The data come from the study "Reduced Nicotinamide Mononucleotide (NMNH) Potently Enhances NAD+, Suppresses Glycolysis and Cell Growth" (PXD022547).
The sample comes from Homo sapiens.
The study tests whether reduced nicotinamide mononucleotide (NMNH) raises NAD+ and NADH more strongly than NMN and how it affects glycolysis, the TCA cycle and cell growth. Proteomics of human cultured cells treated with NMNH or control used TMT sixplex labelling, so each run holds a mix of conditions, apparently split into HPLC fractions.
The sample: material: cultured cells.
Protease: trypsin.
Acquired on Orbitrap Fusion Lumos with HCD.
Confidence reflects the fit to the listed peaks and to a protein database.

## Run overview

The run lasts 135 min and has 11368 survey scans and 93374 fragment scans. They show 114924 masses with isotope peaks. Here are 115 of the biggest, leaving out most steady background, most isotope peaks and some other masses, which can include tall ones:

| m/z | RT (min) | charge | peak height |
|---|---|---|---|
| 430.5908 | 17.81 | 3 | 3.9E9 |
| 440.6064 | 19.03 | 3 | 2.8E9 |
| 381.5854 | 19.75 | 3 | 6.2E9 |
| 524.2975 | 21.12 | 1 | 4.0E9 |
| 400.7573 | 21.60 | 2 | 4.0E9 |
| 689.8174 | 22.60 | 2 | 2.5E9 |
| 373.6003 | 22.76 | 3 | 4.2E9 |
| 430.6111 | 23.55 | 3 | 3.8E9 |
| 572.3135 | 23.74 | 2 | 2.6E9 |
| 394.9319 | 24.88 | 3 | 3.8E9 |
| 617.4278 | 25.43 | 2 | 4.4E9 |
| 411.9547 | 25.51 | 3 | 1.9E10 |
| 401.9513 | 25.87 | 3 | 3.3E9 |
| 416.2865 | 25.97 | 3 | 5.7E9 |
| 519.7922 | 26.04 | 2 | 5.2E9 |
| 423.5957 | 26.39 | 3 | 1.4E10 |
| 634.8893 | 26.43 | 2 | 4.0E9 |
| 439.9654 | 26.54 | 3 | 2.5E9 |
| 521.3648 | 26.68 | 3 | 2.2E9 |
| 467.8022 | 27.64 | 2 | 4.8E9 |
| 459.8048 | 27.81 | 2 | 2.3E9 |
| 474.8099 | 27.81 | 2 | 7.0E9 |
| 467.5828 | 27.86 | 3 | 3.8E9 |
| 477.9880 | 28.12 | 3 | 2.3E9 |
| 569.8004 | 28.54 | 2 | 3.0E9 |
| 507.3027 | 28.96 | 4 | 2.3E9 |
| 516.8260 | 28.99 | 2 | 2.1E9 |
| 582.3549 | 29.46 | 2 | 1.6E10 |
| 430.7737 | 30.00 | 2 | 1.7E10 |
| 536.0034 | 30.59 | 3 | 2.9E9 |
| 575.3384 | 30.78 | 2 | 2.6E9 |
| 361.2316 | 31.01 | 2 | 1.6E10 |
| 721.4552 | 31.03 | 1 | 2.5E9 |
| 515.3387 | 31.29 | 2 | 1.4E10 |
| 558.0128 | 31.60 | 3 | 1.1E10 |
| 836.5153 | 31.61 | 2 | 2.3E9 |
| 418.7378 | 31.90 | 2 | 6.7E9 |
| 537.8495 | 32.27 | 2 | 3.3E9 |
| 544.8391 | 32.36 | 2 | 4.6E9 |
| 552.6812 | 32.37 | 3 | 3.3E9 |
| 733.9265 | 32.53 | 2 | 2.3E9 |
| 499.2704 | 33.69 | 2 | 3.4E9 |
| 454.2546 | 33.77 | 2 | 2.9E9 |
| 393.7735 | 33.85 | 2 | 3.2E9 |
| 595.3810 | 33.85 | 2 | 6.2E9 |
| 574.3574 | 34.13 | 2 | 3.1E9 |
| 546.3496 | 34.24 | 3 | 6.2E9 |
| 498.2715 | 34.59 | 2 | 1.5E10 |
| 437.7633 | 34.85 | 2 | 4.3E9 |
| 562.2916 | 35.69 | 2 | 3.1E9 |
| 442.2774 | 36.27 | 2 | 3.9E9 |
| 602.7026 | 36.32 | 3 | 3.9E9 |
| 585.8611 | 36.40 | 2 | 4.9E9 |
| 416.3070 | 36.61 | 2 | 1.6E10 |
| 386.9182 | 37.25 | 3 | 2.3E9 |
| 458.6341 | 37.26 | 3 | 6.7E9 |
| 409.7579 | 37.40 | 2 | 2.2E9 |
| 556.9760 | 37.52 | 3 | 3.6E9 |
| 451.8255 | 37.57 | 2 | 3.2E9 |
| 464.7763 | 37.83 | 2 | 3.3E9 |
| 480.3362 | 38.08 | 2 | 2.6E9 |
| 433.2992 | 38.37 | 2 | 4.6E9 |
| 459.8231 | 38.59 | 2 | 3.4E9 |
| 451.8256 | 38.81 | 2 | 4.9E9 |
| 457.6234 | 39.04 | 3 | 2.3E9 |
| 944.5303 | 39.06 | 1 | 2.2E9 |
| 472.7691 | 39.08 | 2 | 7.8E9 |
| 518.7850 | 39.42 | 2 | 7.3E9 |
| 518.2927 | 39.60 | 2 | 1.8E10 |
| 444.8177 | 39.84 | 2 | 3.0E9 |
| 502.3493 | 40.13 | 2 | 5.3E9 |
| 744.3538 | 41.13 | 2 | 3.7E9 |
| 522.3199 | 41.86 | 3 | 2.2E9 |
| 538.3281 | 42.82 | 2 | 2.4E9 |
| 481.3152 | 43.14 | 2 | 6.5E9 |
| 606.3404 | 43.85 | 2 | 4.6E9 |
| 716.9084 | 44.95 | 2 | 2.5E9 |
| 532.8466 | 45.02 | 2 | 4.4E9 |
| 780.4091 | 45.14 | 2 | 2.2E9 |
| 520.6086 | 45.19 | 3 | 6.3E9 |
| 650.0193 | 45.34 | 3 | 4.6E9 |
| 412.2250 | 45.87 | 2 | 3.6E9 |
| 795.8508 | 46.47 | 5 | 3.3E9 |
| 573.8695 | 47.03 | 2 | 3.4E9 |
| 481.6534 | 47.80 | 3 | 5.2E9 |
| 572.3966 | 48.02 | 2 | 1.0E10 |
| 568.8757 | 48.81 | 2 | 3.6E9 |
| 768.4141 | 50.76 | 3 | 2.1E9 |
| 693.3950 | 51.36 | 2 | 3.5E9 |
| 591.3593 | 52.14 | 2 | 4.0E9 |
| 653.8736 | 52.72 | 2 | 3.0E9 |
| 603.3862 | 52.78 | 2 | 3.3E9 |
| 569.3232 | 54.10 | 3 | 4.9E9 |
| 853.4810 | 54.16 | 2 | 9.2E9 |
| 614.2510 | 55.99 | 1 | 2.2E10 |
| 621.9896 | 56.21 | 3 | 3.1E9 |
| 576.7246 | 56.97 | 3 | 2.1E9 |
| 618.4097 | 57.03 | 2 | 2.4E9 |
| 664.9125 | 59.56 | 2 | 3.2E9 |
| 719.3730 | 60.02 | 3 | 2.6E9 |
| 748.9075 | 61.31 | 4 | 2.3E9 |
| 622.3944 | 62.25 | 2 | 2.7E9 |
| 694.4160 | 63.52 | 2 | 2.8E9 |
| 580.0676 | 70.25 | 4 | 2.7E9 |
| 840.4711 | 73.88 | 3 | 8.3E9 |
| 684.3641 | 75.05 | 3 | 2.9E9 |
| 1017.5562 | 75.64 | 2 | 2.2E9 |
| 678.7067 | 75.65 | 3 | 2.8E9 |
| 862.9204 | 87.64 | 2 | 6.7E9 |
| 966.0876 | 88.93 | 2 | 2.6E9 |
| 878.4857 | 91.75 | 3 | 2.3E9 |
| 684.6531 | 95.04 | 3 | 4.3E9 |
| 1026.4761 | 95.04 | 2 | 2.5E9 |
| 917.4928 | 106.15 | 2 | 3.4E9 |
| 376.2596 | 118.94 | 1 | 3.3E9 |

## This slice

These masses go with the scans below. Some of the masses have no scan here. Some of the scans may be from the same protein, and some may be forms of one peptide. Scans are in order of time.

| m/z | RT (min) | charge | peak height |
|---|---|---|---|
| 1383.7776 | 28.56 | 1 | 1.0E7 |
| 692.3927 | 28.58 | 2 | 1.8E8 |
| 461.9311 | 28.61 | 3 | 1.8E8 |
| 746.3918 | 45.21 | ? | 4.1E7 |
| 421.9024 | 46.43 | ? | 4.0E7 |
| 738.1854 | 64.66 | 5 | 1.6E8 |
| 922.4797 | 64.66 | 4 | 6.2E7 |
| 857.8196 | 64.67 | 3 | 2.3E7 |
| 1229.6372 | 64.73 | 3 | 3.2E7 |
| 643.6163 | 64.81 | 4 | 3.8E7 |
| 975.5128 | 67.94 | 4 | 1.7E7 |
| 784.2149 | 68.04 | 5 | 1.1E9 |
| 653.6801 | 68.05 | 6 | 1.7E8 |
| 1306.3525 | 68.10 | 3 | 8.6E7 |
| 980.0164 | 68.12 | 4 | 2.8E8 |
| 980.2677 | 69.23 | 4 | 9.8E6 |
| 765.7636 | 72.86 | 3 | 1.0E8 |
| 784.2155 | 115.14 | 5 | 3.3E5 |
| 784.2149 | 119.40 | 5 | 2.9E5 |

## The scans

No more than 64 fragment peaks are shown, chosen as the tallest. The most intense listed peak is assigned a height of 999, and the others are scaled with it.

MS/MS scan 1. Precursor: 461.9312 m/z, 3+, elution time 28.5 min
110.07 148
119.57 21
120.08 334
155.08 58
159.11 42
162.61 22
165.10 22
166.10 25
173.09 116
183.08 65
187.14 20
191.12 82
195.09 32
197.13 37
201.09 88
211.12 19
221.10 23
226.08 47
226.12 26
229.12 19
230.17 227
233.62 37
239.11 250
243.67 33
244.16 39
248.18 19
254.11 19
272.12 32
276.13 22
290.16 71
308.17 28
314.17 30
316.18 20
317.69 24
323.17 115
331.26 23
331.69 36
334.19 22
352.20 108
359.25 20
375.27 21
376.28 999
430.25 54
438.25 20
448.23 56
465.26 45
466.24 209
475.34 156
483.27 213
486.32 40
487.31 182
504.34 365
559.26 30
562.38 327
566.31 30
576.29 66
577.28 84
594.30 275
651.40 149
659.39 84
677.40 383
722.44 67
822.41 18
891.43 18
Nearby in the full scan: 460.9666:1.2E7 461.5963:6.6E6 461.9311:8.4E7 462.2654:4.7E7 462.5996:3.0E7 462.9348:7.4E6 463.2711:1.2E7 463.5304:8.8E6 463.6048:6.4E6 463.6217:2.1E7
Ion assignments: 110.07 is immonium H | 211.12 is a(2) | 221.10 is b(2)-H2O | 229.12 is internal ID | 230.17 is cleaved tag | 233.62 is b(4)²⁺ | 239.11 is b(2) | 334.19 is b(3)-H2O | 352.20 is b(3) | 359.25 is y(1)-NH3 | 376.28 is y(1) | 438.25 is a(4) | 448.23 is b(4)-H2O | 466.24 is b(4) | 475.34 is y(2) | 562.38 is y(3) | 566.31 is a(5) | 576.29 is b(5)-H2O | 577.28 is b(5)-NH3 | 594.30 is b(5) | 659.39 is y(4)-H2O | 677.40 is y(4) | 822.41 is b(7) | 891.43 is b(8)-H2O
ID: HTLNQIDSVK[TMT6plex]
Confidence in the match: secure, 99%

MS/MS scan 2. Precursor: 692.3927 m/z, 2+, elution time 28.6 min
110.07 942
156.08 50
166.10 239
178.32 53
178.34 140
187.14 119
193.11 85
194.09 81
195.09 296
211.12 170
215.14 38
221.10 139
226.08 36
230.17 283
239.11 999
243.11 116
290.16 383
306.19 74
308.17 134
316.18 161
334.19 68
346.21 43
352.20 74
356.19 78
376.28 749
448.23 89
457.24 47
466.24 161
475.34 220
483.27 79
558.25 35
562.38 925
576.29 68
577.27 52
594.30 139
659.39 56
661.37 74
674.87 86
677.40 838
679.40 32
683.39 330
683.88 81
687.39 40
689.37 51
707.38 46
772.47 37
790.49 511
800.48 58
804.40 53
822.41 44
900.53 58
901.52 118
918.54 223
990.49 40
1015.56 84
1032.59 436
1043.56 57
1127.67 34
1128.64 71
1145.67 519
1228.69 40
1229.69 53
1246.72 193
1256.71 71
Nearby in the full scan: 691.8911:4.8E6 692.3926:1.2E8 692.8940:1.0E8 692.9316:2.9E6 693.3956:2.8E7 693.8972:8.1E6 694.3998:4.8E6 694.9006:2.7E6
Same neutral mass as scan 1, at another charge and at about the same time. Recurring here: that scan's b(3), b(4), b(5), b(7), y(1), y(2), y(3) and y(4).
Ion assignments: 110.07 is immonium H | 187.14 is internal TL-CO | 211.12 is a(2) | 215.14 is internal TL | 221.10 is b(2)-H2O | 230.17 is cleaved tag | 239.11 is b(2) | 243.11 is internal NQ | 334.19 is b(3)-H2O | 352.20 is b(3) | 356.19 is internal LNQ | 376.28 is y(1) | 448.23 is b(4)-H2O | 457.24 is internal TLNQ | 466.24 is b(4) | 475.34 is y(2) | 562.38 is y(3) | 576.29 is b(5)-H2O | 577.27 is b(5)-NH3 | 594.30 is b(5) | 659.39 is y(4)-H2O | 677.40 is y(4) | 683.39 is prec-H2O²⁺ | 683.88 is prec-NH3²⁺ | 689.37 is b(6)-H2O | 707.38 is b(6) | 772.47 is y(5)-H2O | 790.49 is y(5) | 804.40 is b(7)-H2O | 822.41 is b(7) | 900.53 is y(6)-H2O | 901.52 is y(6)-NH3 | 918.54 is y(6) | 990.49 is b(9)-H2O | 1015.56 is y(7)-NH3 | 1032.59 is y(7) | 1127.67 is y(8)-H2O | 1128.64 is y(8)-NH3 | 1145.67 is y(8) | 1229.69 is y(9)-NH3 | 1246.72 is y(9)
ID: HTLNQIDSVK[TMT6plex]
Confidence in the match: secure, 99%

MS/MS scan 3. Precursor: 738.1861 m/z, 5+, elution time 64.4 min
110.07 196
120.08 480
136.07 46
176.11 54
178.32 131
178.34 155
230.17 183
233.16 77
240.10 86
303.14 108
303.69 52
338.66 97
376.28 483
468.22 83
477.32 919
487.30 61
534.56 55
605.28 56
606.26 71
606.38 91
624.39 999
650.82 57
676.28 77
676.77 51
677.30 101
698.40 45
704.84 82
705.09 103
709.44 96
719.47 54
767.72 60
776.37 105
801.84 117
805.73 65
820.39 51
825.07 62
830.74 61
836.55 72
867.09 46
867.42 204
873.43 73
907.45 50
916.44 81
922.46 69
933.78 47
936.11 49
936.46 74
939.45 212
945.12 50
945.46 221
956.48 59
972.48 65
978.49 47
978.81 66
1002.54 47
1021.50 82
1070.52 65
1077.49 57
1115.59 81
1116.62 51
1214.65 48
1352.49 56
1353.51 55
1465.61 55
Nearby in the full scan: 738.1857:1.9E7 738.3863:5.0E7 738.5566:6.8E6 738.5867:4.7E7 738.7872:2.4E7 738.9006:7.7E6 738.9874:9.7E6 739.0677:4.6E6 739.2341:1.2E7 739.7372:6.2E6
Ion assignments: 110.07 is immonium H | 120.08 is immonium F | 230.17 is cleaved tag | 240.10 is b(2)-NH3 | 303.14 is b(5)-H2O²⁺ | 303.69 is y(3)-H2O²⁺ | 338.66 is b(6)-H2O²⁺ | 376.28 is y(1) | 468.22 is b(4)-H2O | 477.32 is y(2) | 605.28 is b(5)-H2O | 606.26 is b(5)-NH3 | 606.38 is y(3)-H2O | 624.39 is y(3) | 676.28 is b(12)-H2O²⁺ | 676.77 is b(12)-NH3²⁺ | 677.30 is b(6)-NH3 | 719.47 is y(4)-H2O | 776.37 is b(7)-NH3 | 801.84 is b(14)-NH3²⁺ | 836.55 is y(5) | 1465.61 is b(13)-NH3
ID: QQTQHAVEGDC[Carbamidomethyl]DIHVLK[TMT6plex]QDGQFSVLFTK[TMT6plex]
Confidence in the match: uncertain, 60%

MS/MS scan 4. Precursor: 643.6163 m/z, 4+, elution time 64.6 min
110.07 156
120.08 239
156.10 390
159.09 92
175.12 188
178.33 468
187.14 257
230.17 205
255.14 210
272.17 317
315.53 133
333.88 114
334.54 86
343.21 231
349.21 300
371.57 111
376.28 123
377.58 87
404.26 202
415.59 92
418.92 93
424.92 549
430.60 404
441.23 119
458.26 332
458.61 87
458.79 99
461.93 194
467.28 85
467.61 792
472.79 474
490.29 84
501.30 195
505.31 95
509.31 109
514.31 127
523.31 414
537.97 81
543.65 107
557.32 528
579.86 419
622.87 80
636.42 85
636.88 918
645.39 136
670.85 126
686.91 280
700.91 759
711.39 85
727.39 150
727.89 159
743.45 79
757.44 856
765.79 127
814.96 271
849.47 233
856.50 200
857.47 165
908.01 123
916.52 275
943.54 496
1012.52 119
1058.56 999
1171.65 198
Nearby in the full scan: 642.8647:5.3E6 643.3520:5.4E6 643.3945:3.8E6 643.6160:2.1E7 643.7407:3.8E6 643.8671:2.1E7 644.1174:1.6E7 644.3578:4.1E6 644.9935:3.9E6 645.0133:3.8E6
Ion assignments: 110.07 is immonium H | 159.09 is immonium W | 175.12 is y(1) | 230.17 is cleaved tag | 255.14 is y(2)-NH3 | 272.17 is y(2) | 315.53 is b(4)³⁺ | 349.21 is b(5)³⁺ | 404.26 is b(3)²⁺ | 424.92 is b(7)³⁺ | 441.23 is y(3)-NH3 | 458.26 is y(3) | 467.61 is b(8)³⁺ | 472.79 is b(4)²⁺ | 505.31 is b(9)³⁺ | 514.31 is b(5)-H2O²⁺ | 523.31 is b(5)²⁺ | 543.65 is b(10)³⁺ | 557.32 is y(4) | 579.86 is b(6)²⁺ | 636.88 is b(7)²⁺ | 700.91 is b(8)²⁺ | 757.44 is y(5) | 814.96 is b(10)²⁺ | 849.47 is b(11)-H2O²⁺ | 856.50 is y(6) | 908.01 is b(12)²⁺ | 943.54 is y(7) | 1058.56 is y(8) | 1171.65 is y(9)
ID: [TMT6plex]-GYK[TMT6plex]HTLNQIDSVK[Lactyl]VWPR
Confidence in the match: favoured, 75%

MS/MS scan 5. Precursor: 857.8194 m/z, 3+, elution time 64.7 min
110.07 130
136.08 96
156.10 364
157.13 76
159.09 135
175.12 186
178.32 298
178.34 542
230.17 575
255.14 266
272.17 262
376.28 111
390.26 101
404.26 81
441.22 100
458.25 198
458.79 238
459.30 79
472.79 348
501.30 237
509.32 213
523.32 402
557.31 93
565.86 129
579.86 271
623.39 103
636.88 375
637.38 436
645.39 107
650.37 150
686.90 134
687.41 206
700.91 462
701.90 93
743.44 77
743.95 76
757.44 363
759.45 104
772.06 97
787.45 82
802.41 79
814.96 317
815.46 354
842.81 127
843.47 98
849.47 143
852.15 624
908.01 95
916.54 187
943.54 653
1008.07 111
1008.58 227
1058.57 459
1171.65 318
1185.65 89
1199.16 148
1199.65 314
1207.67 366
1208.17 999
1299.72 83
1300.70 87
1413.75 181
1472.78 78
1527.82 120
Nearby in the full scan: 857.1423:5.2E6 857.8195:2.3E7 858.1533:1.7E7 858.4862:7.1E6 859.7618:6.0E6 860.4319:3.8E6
Ion assignments: 110.07 is immonium H | 136.08 is immonium Y | 159.09 is immonium W | 175.12 is y(1) | 230.17 is cleaved tag | 255.14 is y(2)-NH3 | 272.17 is y(2) | 404.26 is b(3)²⁺ | 441.22 is y(3)-NH3 | 458.25 is y(3) | 472.79 is b(4)²⁺ | 523.32 is b(5)²⁺ | 557.31 is y(4) | 579.86 is b(6)²⁺ | 636.88 is b(7)²⁺ | 637.38 is b(7)²⁺ 13C | 700.91 is b(8)²⁺ | 757.44 is y(5) | 814.96 is b(10)²⁺ | 815.46 is b(10)²⁺ 13C | 849.47 is b(11)-H2O²⁺ | 852.15 is prec-NH3³⁺ | 908.01 is b(12)²⁺ | 943.54 is y(7) | 1008.07 is b(13)²⁺ | 1008.58 is b(13)²⁺ 13C | 1058.57 is y(8) | 1171.65 is y(9) | 1199.16 is b(16)²⁺ | 1299.72 is y(10) | 1413.75 is y(11)
ID: [TMT6plex]-GYK[TMT6plex]HTLNQIDSVK[Lactyl]VWPR
Confidence in the match: favoured, 75%

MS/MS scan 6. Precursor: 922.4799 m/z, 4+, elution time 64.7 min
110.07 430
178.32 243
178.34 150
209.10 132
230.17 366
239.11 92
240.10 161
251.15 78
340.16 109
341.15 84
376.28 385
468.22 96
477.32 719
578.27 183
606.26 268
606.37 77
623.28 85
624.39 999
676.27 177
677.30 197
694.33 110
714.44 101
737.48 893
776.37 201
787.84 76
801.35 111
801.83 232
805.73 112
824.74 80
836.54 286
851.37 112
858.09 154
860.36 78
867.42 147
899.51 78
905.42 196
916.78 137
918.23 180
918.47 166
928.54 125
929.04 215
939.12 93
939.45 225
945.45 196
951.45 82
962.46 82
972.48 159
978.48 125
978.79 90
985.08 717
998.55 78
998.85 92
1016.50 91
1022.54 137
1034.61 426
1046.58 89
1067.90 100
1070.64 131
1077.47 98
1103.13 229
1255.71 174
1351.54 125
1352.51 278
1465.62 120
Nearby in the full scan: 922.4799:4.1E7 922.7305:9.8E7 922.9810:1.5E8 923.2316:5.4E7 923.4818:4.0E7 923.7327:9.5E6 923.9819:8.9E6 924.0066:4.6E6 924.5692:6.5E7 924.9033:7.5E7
Ion assignments: 110.07 is immonium H | 209.10 is internal HA | 230.17 is cleaved tag | 239.11 is b(2)-H2O | 240.10 is b(2)-NH3 | 251.15 is internal IH | 340.16 is b(3)-H2O | 341.15 is b(3)-NH3 | 376.28 is y(1) | 468.22 is b(4)-H2O | 477.32 is y(2) | 606.26 is b(5)-NH3 | 623.28 is b(5) | 624.39 is y(3) | 676.27 is b(12)-H2O²⁺ | 677.30 is b(6)-NH3 | 694.33 is b(6) | 737.48 is y(4) | 776.37 is b(7)-NH3 | 801.35 is b(14)-H2O²⁺ | 801.83 is b(14)-NH3²⁺ | 836.54 is y(5) | 851.37 is b(15)-NH3²⁺ | 918.23 is prec-NH3⁴⁺ | 918.47 is prec-NH3⁴⁺ 13C | 928.54 is y(12)²⁺ | 929.04 is y(12)²⁺ 13C | 985.08 is y(13)²⁺ | 1034.61 is y(14)²⁺ | 1067.90 is y(24)³⁺ | 1070.64 is y(7) | 1077.47 is b(10)-NH3 | 1103.13 is y(15)²⁺ | 1255.71 is y(9) | 1351.54 is b(12)-H2O | 1352.51 is b(12)-NH3
ID: QQTQHAVEGDC[Carbamidomethyl]DIHVLK[TMT6plex]QDGQFSVLFTK[TMT6plex]
Confidence in the match: secure, 99%

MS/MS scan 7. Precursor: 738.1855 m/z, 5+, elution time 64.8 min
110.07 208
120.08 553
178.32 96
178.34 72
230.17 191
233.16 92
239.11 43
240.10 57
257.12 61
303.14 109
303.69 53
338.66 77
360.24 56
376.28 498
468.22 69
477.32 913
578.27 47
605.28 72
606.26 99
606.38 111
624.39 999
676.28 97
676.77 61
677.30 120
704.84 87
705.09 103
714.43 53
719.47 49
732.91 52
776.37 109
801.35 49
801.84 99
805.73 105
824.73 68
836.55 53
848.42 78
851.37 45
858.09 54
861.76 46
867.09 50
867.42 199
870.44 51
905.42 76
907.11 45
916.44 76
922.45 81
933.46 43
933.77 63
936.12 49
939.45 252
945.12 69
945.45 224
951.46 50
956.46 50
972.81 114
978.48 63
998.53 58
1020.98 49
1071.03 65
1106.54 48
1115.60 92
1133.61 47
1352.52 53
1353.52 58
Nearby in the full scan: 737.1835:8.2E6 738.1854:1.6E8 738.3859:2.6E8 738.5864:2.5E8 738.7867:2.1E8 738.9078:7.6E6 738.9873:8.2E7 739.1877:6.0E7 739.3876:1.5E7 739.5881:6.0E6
Same neutral mass as scan 6, in a different charge state and at about the same time. Shared peaks include that scan's y(1), y(2), y(3) and y(5).
Ion assignments: 110.07 is immonium H | 120.08 is immonium F | 230.17 is cleaved tag | 239.11 is b(2)-H2O | 240.10 is b(2)-NH3 | 257.12 is b(2) | 303.14 is b(5)-H2O²⁺ | 303.69 is y(3)-H2O²⁺ | 338.66 is b(6)-H2O²⁺ | 360.24 is y(4)-H2O²⁺ | 376.28 is y(1) | 468.22 is b(4)-H2O | 477.32 is y(2) | 605.28 is b(5)-H2O | 606.26 is b(5)-NH3 | 606.38 is y(3)-H2O | 624.39 is y(3) | 676.28 is b(12)-H2O²⁺ | 676.77 is b(12)-NH3²⁺ | 677.30 is b(6)-NH3 | 714.43 is internal LK[TMT6plex]QD | 719.47 is y(4)-H2O | 776.37 is b(7)-NH3 | 801.35 is b(14)-H2O²⁺ | 801.84 is b(14)-NH3²⁺ | 836.55 is y(5) | 851.37 is b(15)-NH3²⁺ | 905.42 is b(8)-NH3 | 916.44 is b(16)²⁺ | 922.45 is b(8) | 998.53 is y(22)³⁺ | 1352.52 is b(12)-NH3 | 1353.52 is b(12)-NH3 13C
ID: QQTQHAVEGDC[Carbamidomethyl]DIHVLK[TMT6plex]QDGQFSVLFTK[TMT6plex]
Confidence in the match: probable, 90%

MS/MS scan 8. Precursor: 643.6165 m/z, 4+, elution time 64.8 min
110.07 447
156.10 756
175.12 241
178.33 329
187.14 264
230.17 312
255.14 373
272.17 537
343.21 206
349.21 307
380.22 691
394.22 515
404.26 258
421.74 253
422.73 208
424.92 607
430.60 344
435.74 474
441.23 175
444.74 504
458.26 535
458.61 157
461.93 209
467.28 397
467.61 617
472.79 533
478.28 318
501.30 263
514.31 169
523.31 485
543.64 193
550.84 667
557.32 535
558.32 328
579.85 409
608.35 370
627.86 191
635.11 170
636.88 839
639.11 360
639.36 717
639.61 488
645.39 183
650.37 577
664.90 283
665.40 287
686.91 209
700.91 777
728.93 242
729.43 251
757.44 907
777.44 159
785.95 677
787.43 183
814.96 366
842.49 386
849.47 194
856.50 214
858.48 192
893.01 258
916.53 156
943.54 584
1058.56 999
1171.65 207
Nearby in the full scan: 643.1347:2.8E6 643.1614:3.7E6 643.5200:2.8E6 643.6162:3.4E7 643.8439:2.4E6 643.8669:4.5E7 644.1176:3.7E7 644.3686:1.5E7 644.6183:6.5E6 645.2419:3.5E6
Ion assignments: 110.07 is immonium H | 175.12 is y(1) | 230.17 is cleaved tag | 255.14 is y(2)-NH3 | 272.17 is y(2) | 394.22 is b(4)²⁺ | 435.74 is b(5)-H2O²⁺ | 441.23 is y(3)-NH3 | 444.74 is b(5)²⁺ | 458.26 is y(3) | 550.84 is y(7)²⁺ | 557.32 is y(4) | 608.35 is y(8)²⁺ | 639.11 is prec-H2O⁴⁺ | 639.36 is prec-NH3⁴⁺ | 639.61 is prec-NH3⁴⁺ 13C | 650.37 is b(3) | 664.90 is y(9)²⁺ | 665.40 is y(9)²⁺ 13C | 728.93 is y(10)²⁺ | 729.43 is y(10)²⁺ 13C | 777.44 is y(11)-NH3²⁺ | 785.95 is y(11)²⁺ | 787.43 is b(4) | 842.49 is y(12)²⁺ | 893.01 is y(13)²⁺
ID: [TMT6plex]-GYK[Lactyl]HTLNQIDSVK[TMT6plex]VWPR
Confidence in the match: favoured, 75%

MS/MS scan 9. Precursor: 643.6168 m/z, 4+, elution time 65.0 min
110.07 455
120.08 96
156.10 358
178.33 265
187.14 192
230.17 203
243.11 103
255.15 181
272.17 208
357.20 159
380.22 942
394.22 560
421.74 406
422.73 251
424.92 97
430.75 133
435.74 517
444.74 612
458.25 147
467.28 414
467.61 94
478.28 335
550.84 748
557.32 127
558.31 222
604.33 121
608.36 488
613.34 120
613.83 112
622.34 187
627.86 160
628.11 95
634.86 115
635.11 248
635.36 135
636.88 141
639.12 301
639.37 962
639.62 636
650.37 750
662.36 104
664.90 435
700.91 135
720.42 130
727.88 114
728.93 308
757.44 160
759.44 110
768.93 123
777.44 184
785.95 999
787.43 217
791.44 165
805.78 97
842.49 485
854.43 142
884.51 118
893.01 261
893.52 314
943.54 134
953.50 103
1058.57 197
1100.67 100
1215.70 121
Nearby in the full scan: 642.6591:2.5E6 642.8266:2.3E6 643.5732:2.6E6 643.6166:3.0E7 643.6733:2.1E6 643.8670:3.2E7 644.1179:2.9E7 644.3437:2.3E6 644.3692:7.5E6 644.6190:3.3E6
Ion assignments: 110.07 is immonium H | 230.17 is cleaved tag | 243.11 is internal NQ | 255.15 is y(2)-NH3 | 272.17 is y(2) | 394.22 is b(4)²⁺ | 435.74 is b(5)-H2O²⁺ | 444.74 is b(5)²⁺ | 458.25 is y(3) | 550.84 is y(7)²⁺ | 557.32 is y(4) | 558.31 is b(7)²⁺ | 608.36 is y(8)²⁺ | 613.34 is b(8)-H2O²⁺ | 622.34 is b(8)²⁺ | 639.12 is prec-H2O⁴⁺ | 639.37 is prec-NH3⁴⁺ | 639.62 is prec-NH3⁴⁺ 13C | 650.37 is b(3) | 664.90 is y(9)²⁺ | 720.42 is y(10)-NH3²⁺ | 727.88 is b(10)-NH3²⁺ | 728.93 is y(10)²⁺ | 777.44 is y(11)-NH3²⁺ | 785.95 is y(11)²⁺ | 787.43 is b(4) | 842.49 is y(12)²⁺ | 884.51 is y(13)-NH3²⁺ | 893.01 is y(13)²⁺ | 893.52 is y(13)²⁺ 13C | 1100.67 is y(7) | 1215.70 is y(8)
ID: [TMT6plex]-GYK[Lactyl]HTLNQIDSVK[TMT6plex]VWPR
Confidence in the match: favoured, 75%

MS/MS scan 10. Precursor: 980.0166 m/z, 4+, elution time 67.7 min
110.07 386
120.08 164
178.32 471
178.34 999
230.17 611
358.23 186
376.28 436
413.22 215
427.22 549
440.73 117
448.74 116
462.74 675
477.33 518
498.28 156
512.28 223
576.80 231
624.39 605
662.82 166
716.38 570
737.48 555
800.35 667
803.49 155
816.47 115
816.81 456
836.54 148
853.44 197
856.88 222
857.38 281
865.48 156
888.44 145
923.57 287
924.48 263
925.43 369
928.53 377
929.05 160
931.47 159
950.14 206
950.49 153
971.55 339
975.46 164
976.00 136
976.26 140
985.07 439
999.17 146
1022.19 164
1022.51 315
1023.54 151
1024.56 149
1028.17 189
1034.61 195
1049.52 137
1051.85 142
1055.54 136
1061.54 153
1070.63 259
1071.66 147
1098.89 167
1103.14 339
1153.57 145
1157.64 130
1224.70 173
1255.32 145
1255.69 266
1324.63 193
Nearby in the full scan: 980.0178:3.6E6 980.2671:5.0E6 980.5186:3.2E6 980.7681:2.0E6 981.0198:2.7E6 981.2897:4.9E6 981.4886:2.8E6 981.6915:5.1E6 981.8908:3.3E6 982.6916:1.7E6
Against scan 7, this peptide measures about 230.15 Da heavier. Shared peaks include scan 7's y(1), y(2), y(3) and y(5).
Ion assignments: 110.07 is immonium H | 120.08 is immonium F | 230.17 is cleaved tag | 358.23 is b(1) | 376.28 is y(1) | 427.22 is b(5)²⁺ | 462.74 is b(6)²⁺ | 477.33 is y(2) | 512.28 is b(7)²⁺ | 576.80 is b(8)²⁺ | 624.39 is y(3) | 662.82 is b(10)²⁺ | 716.38 is b(4) | 737.48 is y(4) | 800.35 is b(12)²⁺ | 836.54 is y(5) | 853.44 is b(5) | 856.88 is b(13)²⁺ | 857.38 is b(13)²⁺ 13C | 923.57 is y(6) | 924.48 is b(6) | 925.43 is b(14)²⁺ | 928.53 is y(12)²⁺ | 985.07 is y(13)²⁺ | 1022.51 is b(16)-H2O²⁺ | 1023.54 is b(7) | 1034.61 is y(14)²⁺ | 1070.63 is y(7) | 1103.14 is y(15)²⁺ | 1324.63 is b(10)
ID: [TMT6plex]-QQTQ[Deamidated]HAVEGDC[Carbamidomethyl]DIHVLK[TMT6plex]QDGQFSVLFTK[TMT6plex]
Confidence in the match: uncertain, 55%
Runners-up: [TMT6plex]-QQ[Deamidated]TQHAVEGDC[Carbamidomethyl]DIHVLK[TMT6plex]QDGQFSVLFTK[TMT6plex] [outside chance, 25%]; [TMT6plex]-Q[Deamidated]QTQHAVEGDC[Carbamidomethyl]DIHVLK[TMT6plex]QDGQFSVLFTK[TMT6plex] [outside chance, 20%]
The fragments leave the site open.

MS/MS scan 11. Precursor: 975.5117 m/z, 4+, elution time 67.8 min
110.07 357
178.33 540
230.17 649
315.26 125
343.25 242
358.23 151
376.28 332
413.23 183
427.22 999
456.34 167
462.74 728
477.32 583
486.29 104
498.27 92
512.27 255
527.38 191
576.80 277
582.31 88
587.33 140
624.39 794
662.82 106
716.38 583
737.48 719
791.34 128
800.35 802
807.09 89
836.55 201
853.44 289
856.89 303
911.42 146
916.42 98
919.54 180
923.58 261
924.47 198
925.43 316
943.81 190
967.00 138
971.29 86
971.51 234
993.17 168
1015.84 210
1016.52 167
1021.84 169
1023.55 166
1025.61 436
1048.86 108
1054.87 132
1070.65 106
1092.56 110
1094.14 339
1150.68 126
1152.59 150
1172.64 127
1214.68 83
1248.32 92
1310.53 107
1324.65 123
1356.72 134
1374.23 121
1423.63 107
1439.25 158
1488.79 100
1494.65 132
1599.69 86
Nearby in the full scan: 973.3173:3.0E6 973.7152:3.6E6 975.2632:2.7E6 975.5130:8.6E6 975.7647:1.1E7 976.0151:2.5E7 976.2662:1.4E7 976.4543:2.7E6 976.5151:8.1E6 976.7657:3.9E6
Ion assignments: 110.07 is immonium H | 230.17 is cleaved tag | 358.23 is b(1) | 376.28 is y(1) | 477.32 is y(2) | 486.29 is b(2) | 587.33 is b(3) | 624.39 is y(3) | 737.48 is y(4) | 791.34 is b(12)²⁺ | 836.55 is y(5) | 916.42 is b(14)²⁺ | 919.54 is y(12)-H2O²⁺ | 923.58 is y(6) | 943.81 is b(21)³⁺ | 1021.84 is b(23)³⁺ | 1025.61 is y(14)-H2O²⁺ | 1054.87 is b(24)³⁺ | 1070.65 is y(7) | 1092.56 is b(25)³⁺ | 1094.14 is y(15)-H2O²⁺ | 1150.68 is y(16)-H2O²⁺ | 1374.23 is y(20)-H2O²⁺ | 1439.25 is y(21)-NH3²⁺ | 1488.79 is y(22)-NH3²⁺
ID: [TMT6plex]-QQTQ[Ammonia-loss]HAVEGDC[Carbamidomethyl]DIHVLK[TMT6plex]QDGQFSVLFTK[TMT6plex]
Confidence in the match: outside chance, 25%

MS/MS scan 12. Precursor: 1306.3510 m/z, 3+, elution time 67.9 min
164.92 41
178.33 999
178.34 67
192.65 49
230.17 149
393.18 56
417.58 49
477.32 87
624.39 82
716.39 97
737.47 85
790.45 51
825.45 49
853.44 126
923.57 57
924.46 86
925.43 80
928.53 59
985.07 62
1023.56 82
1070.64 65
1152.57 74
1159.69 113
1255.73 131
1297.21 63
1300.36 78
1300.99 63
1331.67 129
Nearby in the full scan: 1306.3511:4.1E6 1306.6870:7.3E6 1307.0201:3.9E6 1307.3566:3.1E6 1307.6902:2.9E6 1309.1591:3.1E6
Against scan 7, the neutral mass is about 230.14 Da heavier. Shared peaks include that scan's y(2) and y(3). Moved by the same mass: scan 7's b(8) to 1152.57.
Ion assignments: 230.17 is cleaved tag | 477.32 is y(2) | 624.39 is y(3) | 716.39 is b(4) | 737.47 is y(4) | 853.44 is b(5) | 923.57 is y(6) | 924.46 is b(6) | 925.43 is b(14)²⁺ | 928.53 is y(12)²⁺ | 985.07 is y(13)²⁺ | 1023.56 is b(7) | 1070.64 is y(7) | 1152.57 is b(8) | 1159.69 is y(16)²⁺ | 1255.73 is y(9) | 1297.21 is y(18)²⁺ | 1300.36 is prec-H2O³⁺ | 1331.67 is b(19)²⁺
ID: [TMT6plex]-Q[Deamidated]QTQHAVEGDC[Carbamidomethyl]DIHVLK[TMT6plex]QDGQFSVLFTK[TMT6plex]
Confidence in the match: uncertain, 60%
Runners-up: [TMT6plex]-QQTQ[Deamidated]HAVEGDC[Carbamidomethyl]DIHVLK[TMT6plex]QDGQFSVLFTK[TMT6plex] [outside chance, 20%]; [TMT6plex]-QQ[Deamidated]TQHAVEGDC[Carbamidomethyl]DIHVLK[TMT6plex]QDGQFSVLFTK[TMT6plex] [outside chance, 15%]
The fragments leave the site open.

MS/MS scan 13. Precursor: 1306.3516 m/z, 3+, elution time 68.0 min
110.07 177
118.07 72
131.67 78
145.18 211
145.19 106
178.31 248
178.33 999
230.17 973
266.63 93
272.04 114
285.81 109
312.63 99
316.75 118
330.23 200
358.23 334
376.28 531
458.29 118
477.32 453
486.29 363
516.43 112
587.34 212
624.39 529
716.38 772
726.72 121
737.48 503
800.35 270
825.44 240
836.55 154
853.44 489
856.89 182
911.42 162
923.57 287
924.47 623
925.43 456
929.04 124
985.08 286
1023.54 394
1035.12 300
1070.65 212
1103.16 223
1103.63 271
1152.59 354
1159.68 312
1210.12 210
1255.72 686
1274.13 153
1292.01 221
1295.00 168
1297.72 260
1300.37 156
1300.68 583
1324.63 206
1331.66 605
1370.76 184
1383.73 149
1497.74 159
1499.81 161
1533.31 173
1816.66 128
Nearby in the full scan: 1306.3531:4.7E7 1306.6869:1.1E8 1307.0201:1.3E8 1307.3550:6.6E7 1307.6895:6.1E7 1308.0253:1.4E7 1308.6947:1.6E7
Against scan 7, this peptide measures about 230.14 Da heavier. Recurring here: scan 7's y(1), y(2), y(3) and y(5). Moved by the same mass: scan 7's b(8) to 1152.59.
Ion assignments: 110.07 is immonium H | 230.17 is cleaved tag | 330.23 is a(1) | 358.23 is b(1) | 376.28 is y(1) | 458.29 is a(2) | 477.32 is y(2) | 486.29 is b(2) | 587.34 is b(3) | 624.39 is y(3) | 716.38 is b(4) | 737.48 is y(4) | 800.35 is b(12)²⁺ | 825.44 is a(5) | 836.55 is y(5) | 853.44 is b(5) | 856.89 is b(13)²⁺ | 923.57 is y(6) | 924.47 is b(6) | 925.43 is b(14)²⁺ | 985.08 is y(13)²⁺ | 1023.54 is b(7) | 1070.65 is y(7) | 1103.16 is y(15)²⁺ | 1152.59 is b(8) | 1159.68 is y(16)²⁺ | 1210.12 is b(17)²⁺ | 1255.72 is y(9) | 1274.13 is b(18)²⁺ | 1300.37 is prec-H2O³⁺ | 1300.68 is prec-NH3³⁺ | 1324.63 is b(10) | 1331.66 is b(19)²⁺ | 1370.76 is y(10) | 1497.74 is b(22)²⁺
ID: [TMT6plex]-QQTQ[Deamidated]HAVEGDC[Carbamidomethyl]DIHVLK[TMT6plex]QDGQFSVLFTK[TMT6plex]
Confidence in the match: secure, 99%

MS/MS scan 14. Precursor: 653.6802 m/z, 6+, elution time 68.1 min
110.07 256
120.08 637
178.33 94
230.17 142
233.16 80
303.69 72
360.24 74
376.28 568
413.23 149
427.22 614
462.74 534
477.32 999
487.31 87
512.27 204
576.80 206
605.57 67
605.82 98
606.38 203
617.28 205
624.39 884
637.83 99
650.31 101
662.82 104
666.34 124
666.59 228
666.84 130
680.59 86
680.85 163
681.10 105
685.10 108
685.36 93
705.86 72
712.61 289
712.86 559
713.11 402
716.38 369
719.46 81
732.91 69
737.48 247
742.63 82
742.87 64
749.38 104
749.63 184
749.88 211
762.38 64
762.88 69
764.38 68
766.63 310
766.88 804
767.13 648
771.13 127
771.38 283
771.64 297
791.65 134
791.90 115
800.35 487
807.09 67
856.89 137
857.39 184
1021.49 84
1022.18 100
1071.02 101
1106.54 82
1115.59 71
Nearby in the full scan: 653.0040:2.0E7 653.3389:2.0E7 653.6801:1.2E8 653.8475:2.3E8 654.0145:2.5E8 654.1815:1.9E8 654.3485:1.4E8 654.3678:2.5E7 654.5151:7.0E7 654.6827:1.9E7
Ion assignments: 110.07 is immonium H | 120.08 is immonium F | 230.17 is cleaved tag | 303.69 is y(3)-H2O²⁺ | 360.24 is y(4)-H2O²⁺ | 376.28 is y(1) | 427.22 is b(5)²⁺ | 462.74 is b(6)²⁺ | 477.32 is y(2) | 512.27 is b(7)²⁺ | 576.80 is b(8)²⁺ | 606.38 is y(3)-H2O | 617.28 is b(14)³⁺ | 624.39 is y(3) | 650.31 is b(15)³⁺ | 662.82 is b(10)²⁺ | 716.38 is b(4) | 719.46 is y(4)-H2O | 737.48 is y(4) | 800.35 is b(12)²⁺ | 807.09 is b(17)³⁺ | 856.89 is b(13)²⁺ | 857.39 is b(13)²⁺ 13C
ID: [TMT6plex]-Q[Deamidated]QTQHAVEGDC[Carbamidomethyl]DIHVLK[TMT6plex]QDGQFSVLFTK[TMT6plex]
Confidence in the match: uncertain, 45%
Runners-up: [TMT6plex]-QQTQ[Deamidated]HAVEGDC[Carbamidomethyl]DIHVLK[TMT6plex]QDGQFSVLFTK[TMT6plex] [outside chance, 30%]; [TMT6plex]-QQ[Deamidated]TQHAVEGDC[Carbamidomethyl]DIHVLK[TMT6plex]QDGQFSVLFTK[TMT6plex] [outside chance, 25%]
The fragments leave the site open.

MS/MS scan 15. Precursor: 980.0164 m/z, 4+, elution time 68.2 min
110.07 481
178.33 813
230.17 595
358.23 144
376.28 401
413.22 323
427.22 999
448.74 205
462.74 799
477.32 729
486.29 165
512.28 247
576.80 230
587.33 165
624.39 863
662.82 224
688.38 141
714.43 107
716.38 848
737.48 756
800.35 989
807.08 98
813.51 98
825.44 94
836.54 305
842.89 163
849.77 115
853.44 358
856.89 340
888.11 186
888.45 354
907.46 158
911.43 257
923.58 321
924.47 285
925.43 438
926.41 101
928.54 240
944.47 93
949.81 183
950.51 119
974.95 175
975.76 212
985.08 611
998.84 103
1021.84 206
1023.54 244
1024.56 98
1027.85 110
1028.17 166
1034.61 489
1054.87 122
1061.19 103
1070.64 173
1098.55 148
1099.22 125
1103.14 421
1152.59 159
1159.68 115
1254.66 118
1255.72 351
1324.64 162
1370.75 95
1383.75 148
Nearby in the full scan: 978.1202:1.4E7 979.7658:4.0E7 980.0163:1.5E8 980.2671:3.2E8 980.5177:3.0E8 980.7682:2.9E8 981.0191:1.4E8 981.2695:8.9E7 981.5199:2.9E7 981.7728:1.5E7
Same neutral mass as scan 13, in a different charge state and at about the same time. Shared peaks include that scan's y(5), y(6), y(7), y(9), y(10), y(13)²⁺, y(15)²⁺ and y(16)²⁺.
Ion assignments: 110.07 is immonium H | 230.17 is cleaved tag | 358.23 is b(1) | 376.28 is y(1) | 427.22 is b(5)²⁺ | 462.74 is b(6)²⁺ | 477.32 is y(2) | 486.29 is b(2) | 512.28 is b(7)²⁺ | 576.80 is b(8)²⁺ | 587.33 is b(3) | 624.39 is y(3) | 662.82 is b(10)²⁺ | 688.38 is a(4) | 714.43 is internal LK[TMT6plex]QD | 716.38 is b(4) | 737.48 is y(4) | 800.35 is b(12)²⁺ | 807.08 is b(17)³⁺ | 825.44 is a(5) | 836.54 is y(5) | 849.77 is b(18)³⁺ | 853.44 is b(5) | 856.89 is b(13)²⁺ | 888.11 is b(19)³⁺ | 888.45 is b(19)³⁺ 13C | 923.58 is y(6) | 924.47 is b(6) | 925.43 is b(14)²⁺ | 928.54 is y(12)²⁺ | 949.81 is b(21)³⁺ | 974.95 is b(15)²⁺ | 975.76 is prec-NH3⁴⁺ | 985.08 is y(13)²⁺ | 1023.54 is b(7) | 1034.61 is y(14)²⁺ | 1070.64 is y(7) | 1098.55 is b(25)³⁺ | 1103.14 is y(15)²⁺ | 1152.59 is b(8) | 1159.68 is y(16)²⁺ | 1255.72 is y(9) | 1324.64 is b(10) | 1370.75 is y(10)
ID: [TMT6plex]-QQTQ[Deamidated]HAVEGDC[Carbamidomethyl]DIHVLK[TMT6plex]QDGQFSVLFTK[TMT6plex]
Confidence in the match: secure, 98%

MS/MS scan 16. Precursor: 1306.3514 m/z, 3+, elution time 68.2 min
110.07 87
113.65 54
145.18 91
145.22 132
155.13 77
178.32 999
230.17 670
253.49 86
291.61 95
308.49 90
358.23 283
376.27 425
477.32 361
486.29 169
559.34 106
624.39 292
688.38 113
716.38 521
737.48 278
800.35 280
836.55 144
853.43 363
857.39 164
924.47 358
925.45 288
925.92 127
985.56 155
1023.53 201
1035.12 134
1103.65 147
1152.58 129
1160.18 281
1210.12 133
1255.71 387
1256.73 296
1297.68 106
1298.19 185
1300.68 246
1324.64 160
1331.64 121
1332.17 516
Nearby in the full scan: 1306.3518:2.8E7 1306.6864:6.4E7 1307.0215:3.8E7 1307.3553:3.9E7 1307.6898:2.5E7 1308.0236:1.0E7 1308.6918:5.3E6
Same precursor as scan 13 and at about the same time. Recurring here: scan 13's b(17)²⁺, b(19)²⁺, y(1), y(2), y(3), y(4), y(5) and y(9).
Ion assignments: 110.07 is immonium H | 230.17 is cleaved tag | 358.23 is b(1) | 376.27 is y(1) | 477.32 is y(2) | 486.29 is b(2) | 559.34 is a(3) | 624.39 is y(3) | 688.38 is a(4) | 716.38 is b(4) | 737.48 is y(4) | 800.35 is b(12)²⁺ | 836.55 is y(5) | 853.43 is b(5) | 924.47 is b(6) | 1023.53 is b(7) | 1152.58 is b(8) | 1210.12 is b(17)²⁺ | 1255.71 is y(9) | 1300.68 is prec-NH3³⁺ | 1324.64 is b(10) | 1331.64 is b(19)²⁺
ID: [TMT6plex]-QQTQ[Deamidated]HAVEGDC[Carbamidomethyl]DIHVLK[TMT6plex]QDGQFSVLFTK[TMT6plex]
Confidence in the match: probable, 95%

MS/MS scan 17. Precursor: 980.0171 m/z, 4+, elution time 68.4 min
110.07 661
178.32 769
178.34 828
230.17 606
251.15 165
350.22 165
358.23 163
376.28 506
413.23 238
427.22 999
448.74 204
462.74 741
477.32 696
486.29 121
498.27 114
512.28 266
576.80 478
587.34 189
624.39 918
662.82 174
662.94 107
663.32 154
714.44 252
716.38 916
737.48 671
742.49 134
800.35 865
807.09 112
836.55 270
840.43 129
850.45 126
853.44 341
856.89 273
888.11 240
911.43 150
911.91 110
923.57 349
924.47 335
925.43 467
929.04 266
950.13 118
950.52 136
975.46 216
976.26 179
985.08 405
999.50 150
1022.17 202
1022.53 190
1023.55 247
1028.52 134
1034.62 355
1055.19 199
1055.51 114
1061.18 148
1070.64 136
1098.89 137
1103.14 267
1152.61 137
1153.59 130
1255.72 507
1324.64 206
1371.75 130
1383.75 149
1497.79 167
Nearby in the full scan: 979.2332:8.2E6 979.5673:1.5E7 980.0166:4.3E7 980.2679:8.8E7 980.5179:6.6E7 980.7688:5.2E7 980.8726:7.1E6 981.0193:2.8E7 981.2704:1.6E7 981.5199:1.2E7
Same precursor as scan 15 and at about the same time. Recurring here: scan 15's y(4), y(5), y(6), y(7), y(9), y(13)²⁺, y(14)²⁺ and y(15)²⁺.
Ion assignments: 110.07 is immonium H | 230.17 is cleaved tag | 251.15 is internal IH | 350.22 is internal IHV | 358.23 is b(1) | 376.28 is y(1) | 427.22 is b(5)²⁺ | 462.74 is b(6)²⁺ | 477.32 is y(2) | 486.29 is b(2) | 512.28 is b(7)²⁺ | 576.80 is b(8)²⁺ | 587.34 is b(3) | 624.39 is y(3) | 662.82 is b(10)²⁺ | 714.44 is internal LK[TMT6plex]QD | 716.38 is b(4) | 737.48 is y(4) | 800.35 is b(12)²⁺ | 807.09 is b(17)³⁺ | 836.55 is y(5) | 853.44 is b(5) | 856.89 is b(13)²⁺ | 888.11 is b(19)³⁺ | 923.57 is y(6) | 924.47 is b(6) | 925.43 is b(14)²⁺ | 985.08 is y(13)²⁺ | 1023.55 is b(7) | 1034.62 is y(14)²⁺ | 1070.64 is y(7) | 1103.14 is y(15)²⁺ | 1255.72 is y(9) | 1324.64 is b(10)
ID: [TMT6plex]-QQTQ[Deamidated]HAVEGDC[Carbamidomethyl]DIHVLK[TMT6plex]QDGQFSVLFTK[TMT6plex]
Confidence in the match: secure, 98%

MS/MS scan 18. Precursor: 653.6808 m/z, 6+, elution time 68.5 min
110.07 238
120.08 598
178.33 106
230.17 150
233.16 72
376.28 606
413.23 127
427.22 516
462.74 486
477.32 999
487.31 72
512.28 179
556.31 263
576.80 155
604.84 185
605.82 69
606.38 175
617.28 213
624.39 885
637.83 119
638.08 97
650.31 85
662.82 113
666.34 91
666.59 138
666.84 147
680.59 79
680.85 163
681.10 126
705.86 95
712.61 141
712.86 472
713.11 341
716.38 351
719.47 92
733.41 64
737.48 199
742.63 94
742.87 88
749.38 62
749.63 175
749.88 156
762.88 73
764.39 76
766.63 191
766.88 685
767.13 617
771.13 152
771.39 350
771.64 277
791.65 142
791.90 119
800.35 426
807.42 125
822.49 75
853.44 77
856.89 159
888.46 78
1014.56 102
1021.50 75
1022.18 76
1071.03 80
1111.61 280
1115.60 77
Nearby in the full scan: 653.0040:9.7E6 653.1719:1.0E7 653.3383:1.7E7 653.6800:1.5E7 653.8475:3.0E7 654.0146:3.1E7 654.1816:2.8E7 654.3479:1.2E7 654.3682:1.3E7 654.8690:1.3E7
Ion assignments: 110.07 is immonium H | 120.08 is immonium F | 230.17 is cleaved tag | 376.28 is y(1) | 427.22 is b(5)²⁺ | 462.74 is b(6)²⁺ | 477.32 is y(2) | 512.28 is b(7)²⁺ | 576.80 is b(8)²⁺ | 606.38 is y(3)-H2O | 617.28 is b(14)³⁺ | 624.39 is y(3) | 650.31 is b(15)³⁺ | 662.82 is b(10)²⁺ | 716.38 is b(4) | 719.47 is y(4)-H2O | 737.48 is y(4) | 800.35 is b(12)²⁺ | 853.44 is b(5) | 856.89 is b(13)²⁺
ID: [TMT6plex]-Q[Deamidated]QTQHAVEGDC[Carbamidomethyl]DIHVLK[TMT6plex]QDGQFSVLFTK[TMT6plex]
Confidence in the match: uncertain, 45%
Runners-up: [TMT6plex]-QQTQ[Deamidated]HAVEGDC[Carbamidomethyl]DIHVLK[TMT6plex]QDGQFSVLFTK[TMT6plex] [outside chance, 30%]; [TMT6plex]-QQ[Deamidated]TQHAVEGDC[Carbamidomethyl]DIHVLK[TMT6plex]QDGQFSVLFTK[TMT6plex] [outside chance, 25%]
The fragments leave the site open.

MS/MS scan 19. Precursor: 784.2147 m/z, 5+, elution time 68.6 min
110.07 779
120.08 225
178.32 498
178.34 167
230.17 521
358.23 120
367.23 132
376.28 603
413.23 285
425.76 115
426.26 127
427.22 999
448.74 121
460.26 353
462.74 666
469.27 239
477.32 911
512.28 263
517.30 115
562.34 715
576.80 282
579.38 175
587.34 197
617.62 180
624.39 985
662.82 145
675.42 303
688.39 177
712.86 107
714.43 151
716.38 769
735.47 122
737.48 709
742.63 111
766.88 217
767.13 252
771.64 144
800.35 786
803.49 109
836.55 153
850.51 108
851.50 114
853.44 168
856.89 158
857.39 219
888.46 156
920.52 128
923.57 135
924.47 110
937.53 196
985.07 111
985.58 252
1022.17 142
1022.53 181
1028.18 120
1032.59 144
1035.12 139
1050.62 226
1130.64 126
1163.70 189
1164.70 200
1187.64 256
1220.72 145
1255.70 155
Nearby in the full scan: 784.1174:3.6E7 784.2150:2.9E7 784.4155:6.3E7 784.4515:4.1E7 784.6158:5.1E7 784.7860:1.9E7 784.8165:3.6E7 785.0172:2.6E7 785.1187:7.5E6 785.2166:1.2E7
The same neutral mass as scan 15, at another charge and at about the same time. Recurring here: scan 15's b(12)²⁺, b(13)²⁺, y(1), y(2), y(3), y(4), y(5) and y(6).
Ion assignments: 110.07 is immonium H | 120.08 is immonium F | 230.17 is cleaved tag | 358.23 is b(1) | 376.28 is y(1) | 427.22 is b(5)²⁺ | 462.74 is b(6)²⁺ | 477.32 is y(2) | 512.28 is b(7)²⁺ | 576.80 is b(8)²⁺ | 587.34 is b(3) | 624.39 is y(3) | 662.82 is b(10)²⁺ | 688.39 is a(4) | 714.43 is internal LK[TMT6plex]QD | 716.38 is b(4) | 737.48 is y(4) | 800.35 is b(12)²⁺ | 836.55 is y(5) | 853.44 is b(5) | 856.89 is b(13)²⁺ | 857.39 is b(13)²⁺ 13C | 923.57 is y(6) | 924.47 is b(6)
ID: [TMT6plex]-QQTQ[Deamidated]HAVEGDC[Carbamidomethyl]DIHVLK[TMT6plex]QDGQFSVLFTK[TMT6plex]
Confidence in the match: probable, 95%

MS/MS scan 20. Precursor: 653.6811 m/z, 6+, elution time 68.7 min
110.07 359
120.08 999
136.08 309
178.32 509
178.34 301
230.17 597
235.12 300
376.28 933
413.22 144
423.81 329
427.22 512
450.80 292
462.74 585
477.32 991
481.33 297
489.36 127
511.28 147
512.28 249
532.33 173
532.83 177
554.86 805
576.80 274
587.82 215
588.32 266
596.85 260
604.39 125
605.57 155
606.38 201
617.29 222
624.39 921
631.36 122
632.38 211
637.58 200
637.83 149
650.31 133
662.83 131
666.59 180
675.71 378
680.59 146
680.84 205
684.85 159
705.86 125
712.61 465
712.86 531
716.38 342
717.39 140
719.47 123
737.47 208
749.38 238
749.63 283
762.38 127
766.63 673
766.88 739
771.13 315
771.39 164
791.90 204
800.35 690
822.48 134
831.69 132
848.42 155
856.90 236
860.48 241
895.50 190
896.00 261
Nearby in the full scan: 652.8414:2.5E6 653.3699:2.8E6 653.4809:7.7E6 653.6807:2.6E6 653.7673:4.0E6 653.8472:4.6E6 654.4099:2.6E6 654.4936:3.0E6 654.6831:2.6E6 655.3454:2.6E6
The same neutral mass as scan 17, in a different charge state and at about the same time. A modification may sit on another residue here, which would move the fragments between the two sites. Recurring here: that scan's b(8)²⁺, b(10)²⁺, b(12)²⁺, b(13)²⁺, y(1), y(2), y(3) and y(4).
Ion assignments: 110.07 is immonium H | 120.08 is immonium F | 230.17 is cleaved tag | 376.28 is y(1) | 427.22 is b(5)²⁺ | 462.74 is b(6)²⁺ | 477.32 is y(2) | 512.28 is b(7)²⁺ | 576.80 is b(8)²⁺ | 588.32 is b(3) | 606.38 is y(3)-H2O | 617.29 is b(14)³⁺ | 624.39 is y(3) | 650.31 is b(15)³⁺ | 662.83 is b(10)²⁺ | 716.38 is b(4) | 719.47 is y(4)-H2O | 737.47 is y(4) | 800.35 is b(12)²⁺ | 856.90 is b(13)²⁺
ID: [TMT6plex]-Q[Deamidated]QTQHAVEGDC[Carbamidomethyl]DIHVLK[TMT6plex]QDGQFSVLFTK[TMT6plex]
Confidence in the match: uncertain, 60%
Runners-up: [TMT6plex]-QQ[Deamidated]TQHAVEGDC[Carbamidomethyl]DIHVLK[TMT6plex]QDGQFSVLFTK[TMT6plex] [outside chance, 35%]
The fragments leave the site open.

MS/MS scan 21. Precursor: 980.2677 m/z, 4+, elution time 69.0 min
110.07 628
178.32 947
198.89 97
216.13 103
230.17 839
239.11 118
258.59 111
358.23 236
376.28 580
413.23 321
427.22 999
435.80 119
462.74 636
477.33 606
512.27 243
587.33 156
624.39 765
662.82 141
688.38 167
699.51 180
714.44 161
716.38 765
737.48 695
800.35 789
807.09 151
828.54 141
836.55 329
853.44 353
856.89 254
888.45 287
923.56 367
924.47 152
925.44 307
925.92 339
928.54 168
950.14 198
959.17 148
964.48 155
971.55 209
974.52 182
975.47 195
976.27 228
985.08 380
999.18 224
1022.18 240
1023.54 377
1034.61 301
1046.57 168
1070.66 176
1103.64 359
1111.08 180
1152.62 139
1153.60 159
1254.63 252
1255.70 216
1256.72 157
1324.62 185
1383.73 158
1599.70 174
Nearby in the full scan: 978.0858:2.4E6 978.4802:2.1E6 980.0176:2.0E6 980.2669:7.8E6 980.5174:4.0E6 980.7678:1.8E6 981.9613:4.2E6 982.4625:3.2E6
Ion assignments: 110.07 is immonium H | 230.17 is cleaved tag | 358.23 is b(1) | 376.28 is y(1) | 427.22 is b(5)²⁺ | 462.74 is b(6)²⁺ | 477.33 is y(2) | 512.27 is b(7)²⁺ | 587.33 is b(3) | 624.39 is y(3) | 662.82 is b(10)²⁺ | 688.38 is a(4) | 714.44 is internal LK[TMT6plex]QD | 716.38 is b(4) | 737.48 is y(4) | 800.35 is b(12)²⁺ | 807.09 is b(17)³⁺ | 836.55 is y(5) | 853.44 is b(5) | 856.89 is b(13)²⁺ | 923.56 is y(6) | 924.47 is b(6) | 928.54 is y(12)²⁺ | 985.08 is y(13)²⁺ | 1023.54 is b(7) | 1034.61 is y(14)²⁺ | 1070.66 is y(7) | 1255.70 is y(9) | 1324.62 is b(10) | 1599.70 is b(12)
ID: [TMT6plex]-QQTQ[Deamidated]HAVEGDC[Carbamidomethyl]DIHVLK[TMT6plex]QDGQFSVLFTK[TMT6plex] selected as M+1
Confidence in the match: favoured, 75%
Runners-up: [TMT6plex]-Q[Deamidated]QTQHAVEGDC[Carbamidomethyl]DIHVLK[TMT6plex]QDGQFSVLFTK[TMT6plex] selected as M+1 [outside chance, 10%]; [TMT6plex]-QQ[Deamidated]TQHAVEGDC[Carbamidomethyl]DIHVLK[TMT6plex]QDGQFSVLFTK[TMT6plex] selected as M+1 [outside chance, 5%]

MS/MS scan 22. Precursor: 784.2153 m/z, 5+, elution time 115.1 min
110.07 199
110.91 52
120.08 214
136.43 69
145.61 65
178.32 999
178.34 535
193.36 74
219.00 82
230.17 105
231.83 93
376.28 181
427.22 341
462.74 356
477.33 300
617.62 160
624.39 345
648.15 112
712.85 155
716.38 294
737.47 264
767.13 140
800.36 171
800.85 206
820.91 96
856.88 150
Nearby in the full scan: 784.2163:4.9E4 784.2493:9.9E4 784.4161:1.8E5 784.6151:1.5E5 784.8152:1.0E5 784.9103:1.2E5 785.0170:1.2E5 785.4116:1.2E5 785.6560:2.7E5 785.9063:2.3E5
Ion assignments: 110.07 is immonium H | 120.08 is immonium F | 230.17 is cleaved tag | 376.28 is y(1) | 427.22 is b(5)²⁺ | 462.74 is b(6)²⁺ | 477.33 is y(2) | 624.39 is y(3) | 716.38 is b(4) | 737.47 is y(4) | 800.36 is b(12)²⁺ | 856.88 is b(13)²⁺
ID: [TMT6plex]-Q[Deamidated]QTQHAVEGDC[Carbamidomethyl]DIHVLK[TMT6plex]QDGQFSVLFTK[TMT6plex]
Confidence in the match: outside chance, 35%
Runners-up: [TMT6plex]-QQTQ[Deamidated]HAVEGDC[Carbamidomethyl]DIHVLK[TMT6plex]QDGQFSVLFTK[TMT6plex] [outside chance, 25%]; [TMT6plex]-QQ[Deamidated]TQHAVEGDC[Carbamidomethyl]DIHVLK[TMT6plex]QDGQFSVLFTK[TMT6plex] [outside chance, 25%]
The fragments leave the site open.

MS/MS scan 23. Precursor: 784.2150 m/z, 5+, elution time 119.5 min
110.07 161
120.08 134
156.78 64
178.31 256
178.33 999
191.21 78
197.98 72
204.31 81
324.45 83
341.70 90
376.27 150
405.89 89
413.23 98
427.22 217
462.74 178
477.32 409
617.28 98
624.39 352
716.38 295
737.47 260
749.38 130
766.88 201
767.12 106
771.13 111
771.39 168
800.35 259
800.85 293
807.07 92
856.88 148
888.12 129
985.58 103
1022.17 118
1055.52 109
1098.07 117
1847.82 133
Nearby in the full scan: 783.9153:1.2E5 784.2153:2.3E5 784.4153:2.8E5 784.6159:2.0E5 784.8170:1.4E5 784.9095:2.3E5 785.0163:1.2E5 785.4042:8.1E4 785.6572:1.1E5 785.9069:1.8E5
Ion assignments: 110.07 is immonium H | 120.08 is immonium F | 376.27 is y(1) | 427.22 is b(5)²⁺ | 462.74 is b(6)²⁺ | 477.32 is y(2) | 617.28 is b(14)³⁺ | 624.39 is y(3) | 716.38 is b(4) | 737.47 is y(4) | 800.35 is b(12)²⁺ | 800.85 is b(12)²⁺ 13C | 807.07 is b(17)³⁺ | 856.88 is b(13)²⁺ | 888.12 is b(19)³⁺
ID: [TMT6plex]-QQTQ[Deamidated]HAVEGDC[Carbamidomethyl]DIHVLK[TMT6plex]QDGQFSVLFTK[TMT6plex]
Confidence in the match: outside chance, 30%
Runners-up: [TMT6plex]-QQ[Deamidated]TQHAVEGDC[Carbamidomethyl]DIHVLK[TMT6plex]QDGQFSVLFTK[TMT6plex] [outside chance, 30%]; [TMT6plex]-Q[Deamidated]QTQHAVEGDC[Carbamidomethyl]DIHVLK[TMT6plex]QDGQFSVLFTK[TMT6plex] [outside chance, 30%]
The fragments leave the site open.

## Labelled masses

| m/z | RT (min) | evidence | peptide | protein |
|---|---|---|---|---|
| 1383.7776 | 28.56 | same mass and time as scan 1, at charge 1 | HTLNQIDSVK[TMT6plex] | AHSG of Bos taurus, a contaminant |
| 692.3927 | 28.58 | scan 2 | HTLNQIDSVK[TMT6plex] | AHSG of Bos taurus, a contaminant |
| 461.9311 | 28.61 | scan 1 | HTLNQIDSVK[TMT6plex] | AHSG of Bos taurus, a contaminant |
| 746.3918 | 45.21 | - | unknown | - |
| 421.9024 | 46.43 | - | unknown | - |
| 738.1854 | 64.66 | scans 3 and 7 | QQTQHAVEGDC[Carbamidomethyl]DIHVLK[TMT6plex]QDGQFSVLFTK[TMT6plex] | AHSG of Bos taurus, a contaminant |
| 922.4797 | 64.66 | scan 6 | QQTQHAVEGDC[Carbamidomethyl]DIHVLK[TMT6plex]QDGQFSVLFTK[TMT6plex] | AHSG of Bos taurus, a contaminant |
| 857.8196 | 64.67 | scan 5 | [TMT6plex]-GYK[TMT6plex]HTLNQIDSVK[Lactyl]VWPR (uncertain) | AHSG of Bos taurus, a contaminant, if the peptide is right |
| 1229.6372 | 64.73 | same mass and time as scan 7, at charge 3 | QQTQHAVEGDC[Carbamidomethyl]DIHVLK[TMT6plex]QDGQFSVLFTK[TMT6plex] | AHSG of Bos taurus, a contaminant |
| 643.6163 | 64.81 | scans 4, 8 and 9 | [TMT6plex]-GYK[TMT6plex]HTLNQIDSVK[Lactyl]VWPR (uncertain) | AHSG of Bos taurus, a contaminant, if the peptide is right |
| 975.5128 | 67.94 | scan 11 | [TMT6plex]-QQTQ[Ammonia-loss]HAVEGDC[Carbamidomethyl]DIHVLK[TMT6plex]QDGQFSVLFTK[TMT6plex] (only a guess) | AHSG of Bos taurus, a contaminant, if the peptide is right |
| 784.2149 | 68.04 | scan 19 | [TMT6plex]-QQTQ[Deamidated]HAVEGDC[Carbamidomethyl]DIHVLK[TMT6plex]QDGQFSVLFTK[TMT6plex] | AHSG of Bos taurus, a contaminant |
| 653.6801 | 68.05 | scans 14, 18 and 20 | [TMT6plex]-Q[Deamidated]QTQHAVEGDC[Carbamidomethyl]DIHVLK[TMT6plex]QDGQFSVLFTK[TMT6plex] (site uncertain) | AHSG of Bos taurus, a contaminant |
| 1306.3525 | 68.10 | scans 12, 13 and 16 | [TMT6plex]-QQTQ[Deamidated]HAVEGDC[Carbamidomethyl]DIHVLK[TMT6plex]QDGQFSVLFTK[TMT6plex] | AHSG of Bos taurus, a contaminant |
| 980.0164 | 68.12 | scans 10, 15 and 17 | [TMT6plex]-QQTQ[Deamidated]HAVEGDC[Carbamidomethyl]DIHVLK[TMT6plex]QDGQFSVLFTK[TMT6plex] | AHSG of Bos taurus, a contaminant |
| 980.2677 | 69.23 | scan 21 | [TMT6plex]-QQTQ[Deamidated]HAVEGDC[Carbamidomethyl]DIHVLK[TMT6plex]QDGQFSVLFTK[TMT6plex] selected as M+1 (uncertain) | AHSG of Bos taurus, a contaminant |
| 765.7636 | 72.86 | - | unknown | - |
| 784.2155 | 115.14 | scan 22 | [TMT6plex]-Q[Deamidated]QTQHAVEGDC[Carbamidomethyl]DIHVLK[TMT6plex]QDGQFSVLFTK[TMT6plex] (site uncertain) | AHSG of Bos taurus, a contaminant |
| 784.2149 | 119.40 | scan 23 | [TMT6plex]-QQTQ[Deamidated]HAVEGDC[Carbamidomethyl]DIHVLK[TMT6plex]QDGQFSVLFTK[TMT6plex] (site uncertain) | AHSG of Bos taurus, a contaminant |

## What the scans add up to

- Scans 1, 2, 6, 7, 10, 12, 13, 14, 15, 16, 17, 18, 19, 20, 21, 22 and 23: 2 peptides of Alpha-2-HS-glycoprotein (AHSG, P12763, Bos taurus), a common contaminant. These scans cover residues 58-67 and 104-131 of its 359 residues. Scans 3, 4, 5, 8, 9 and 11 may belong here too.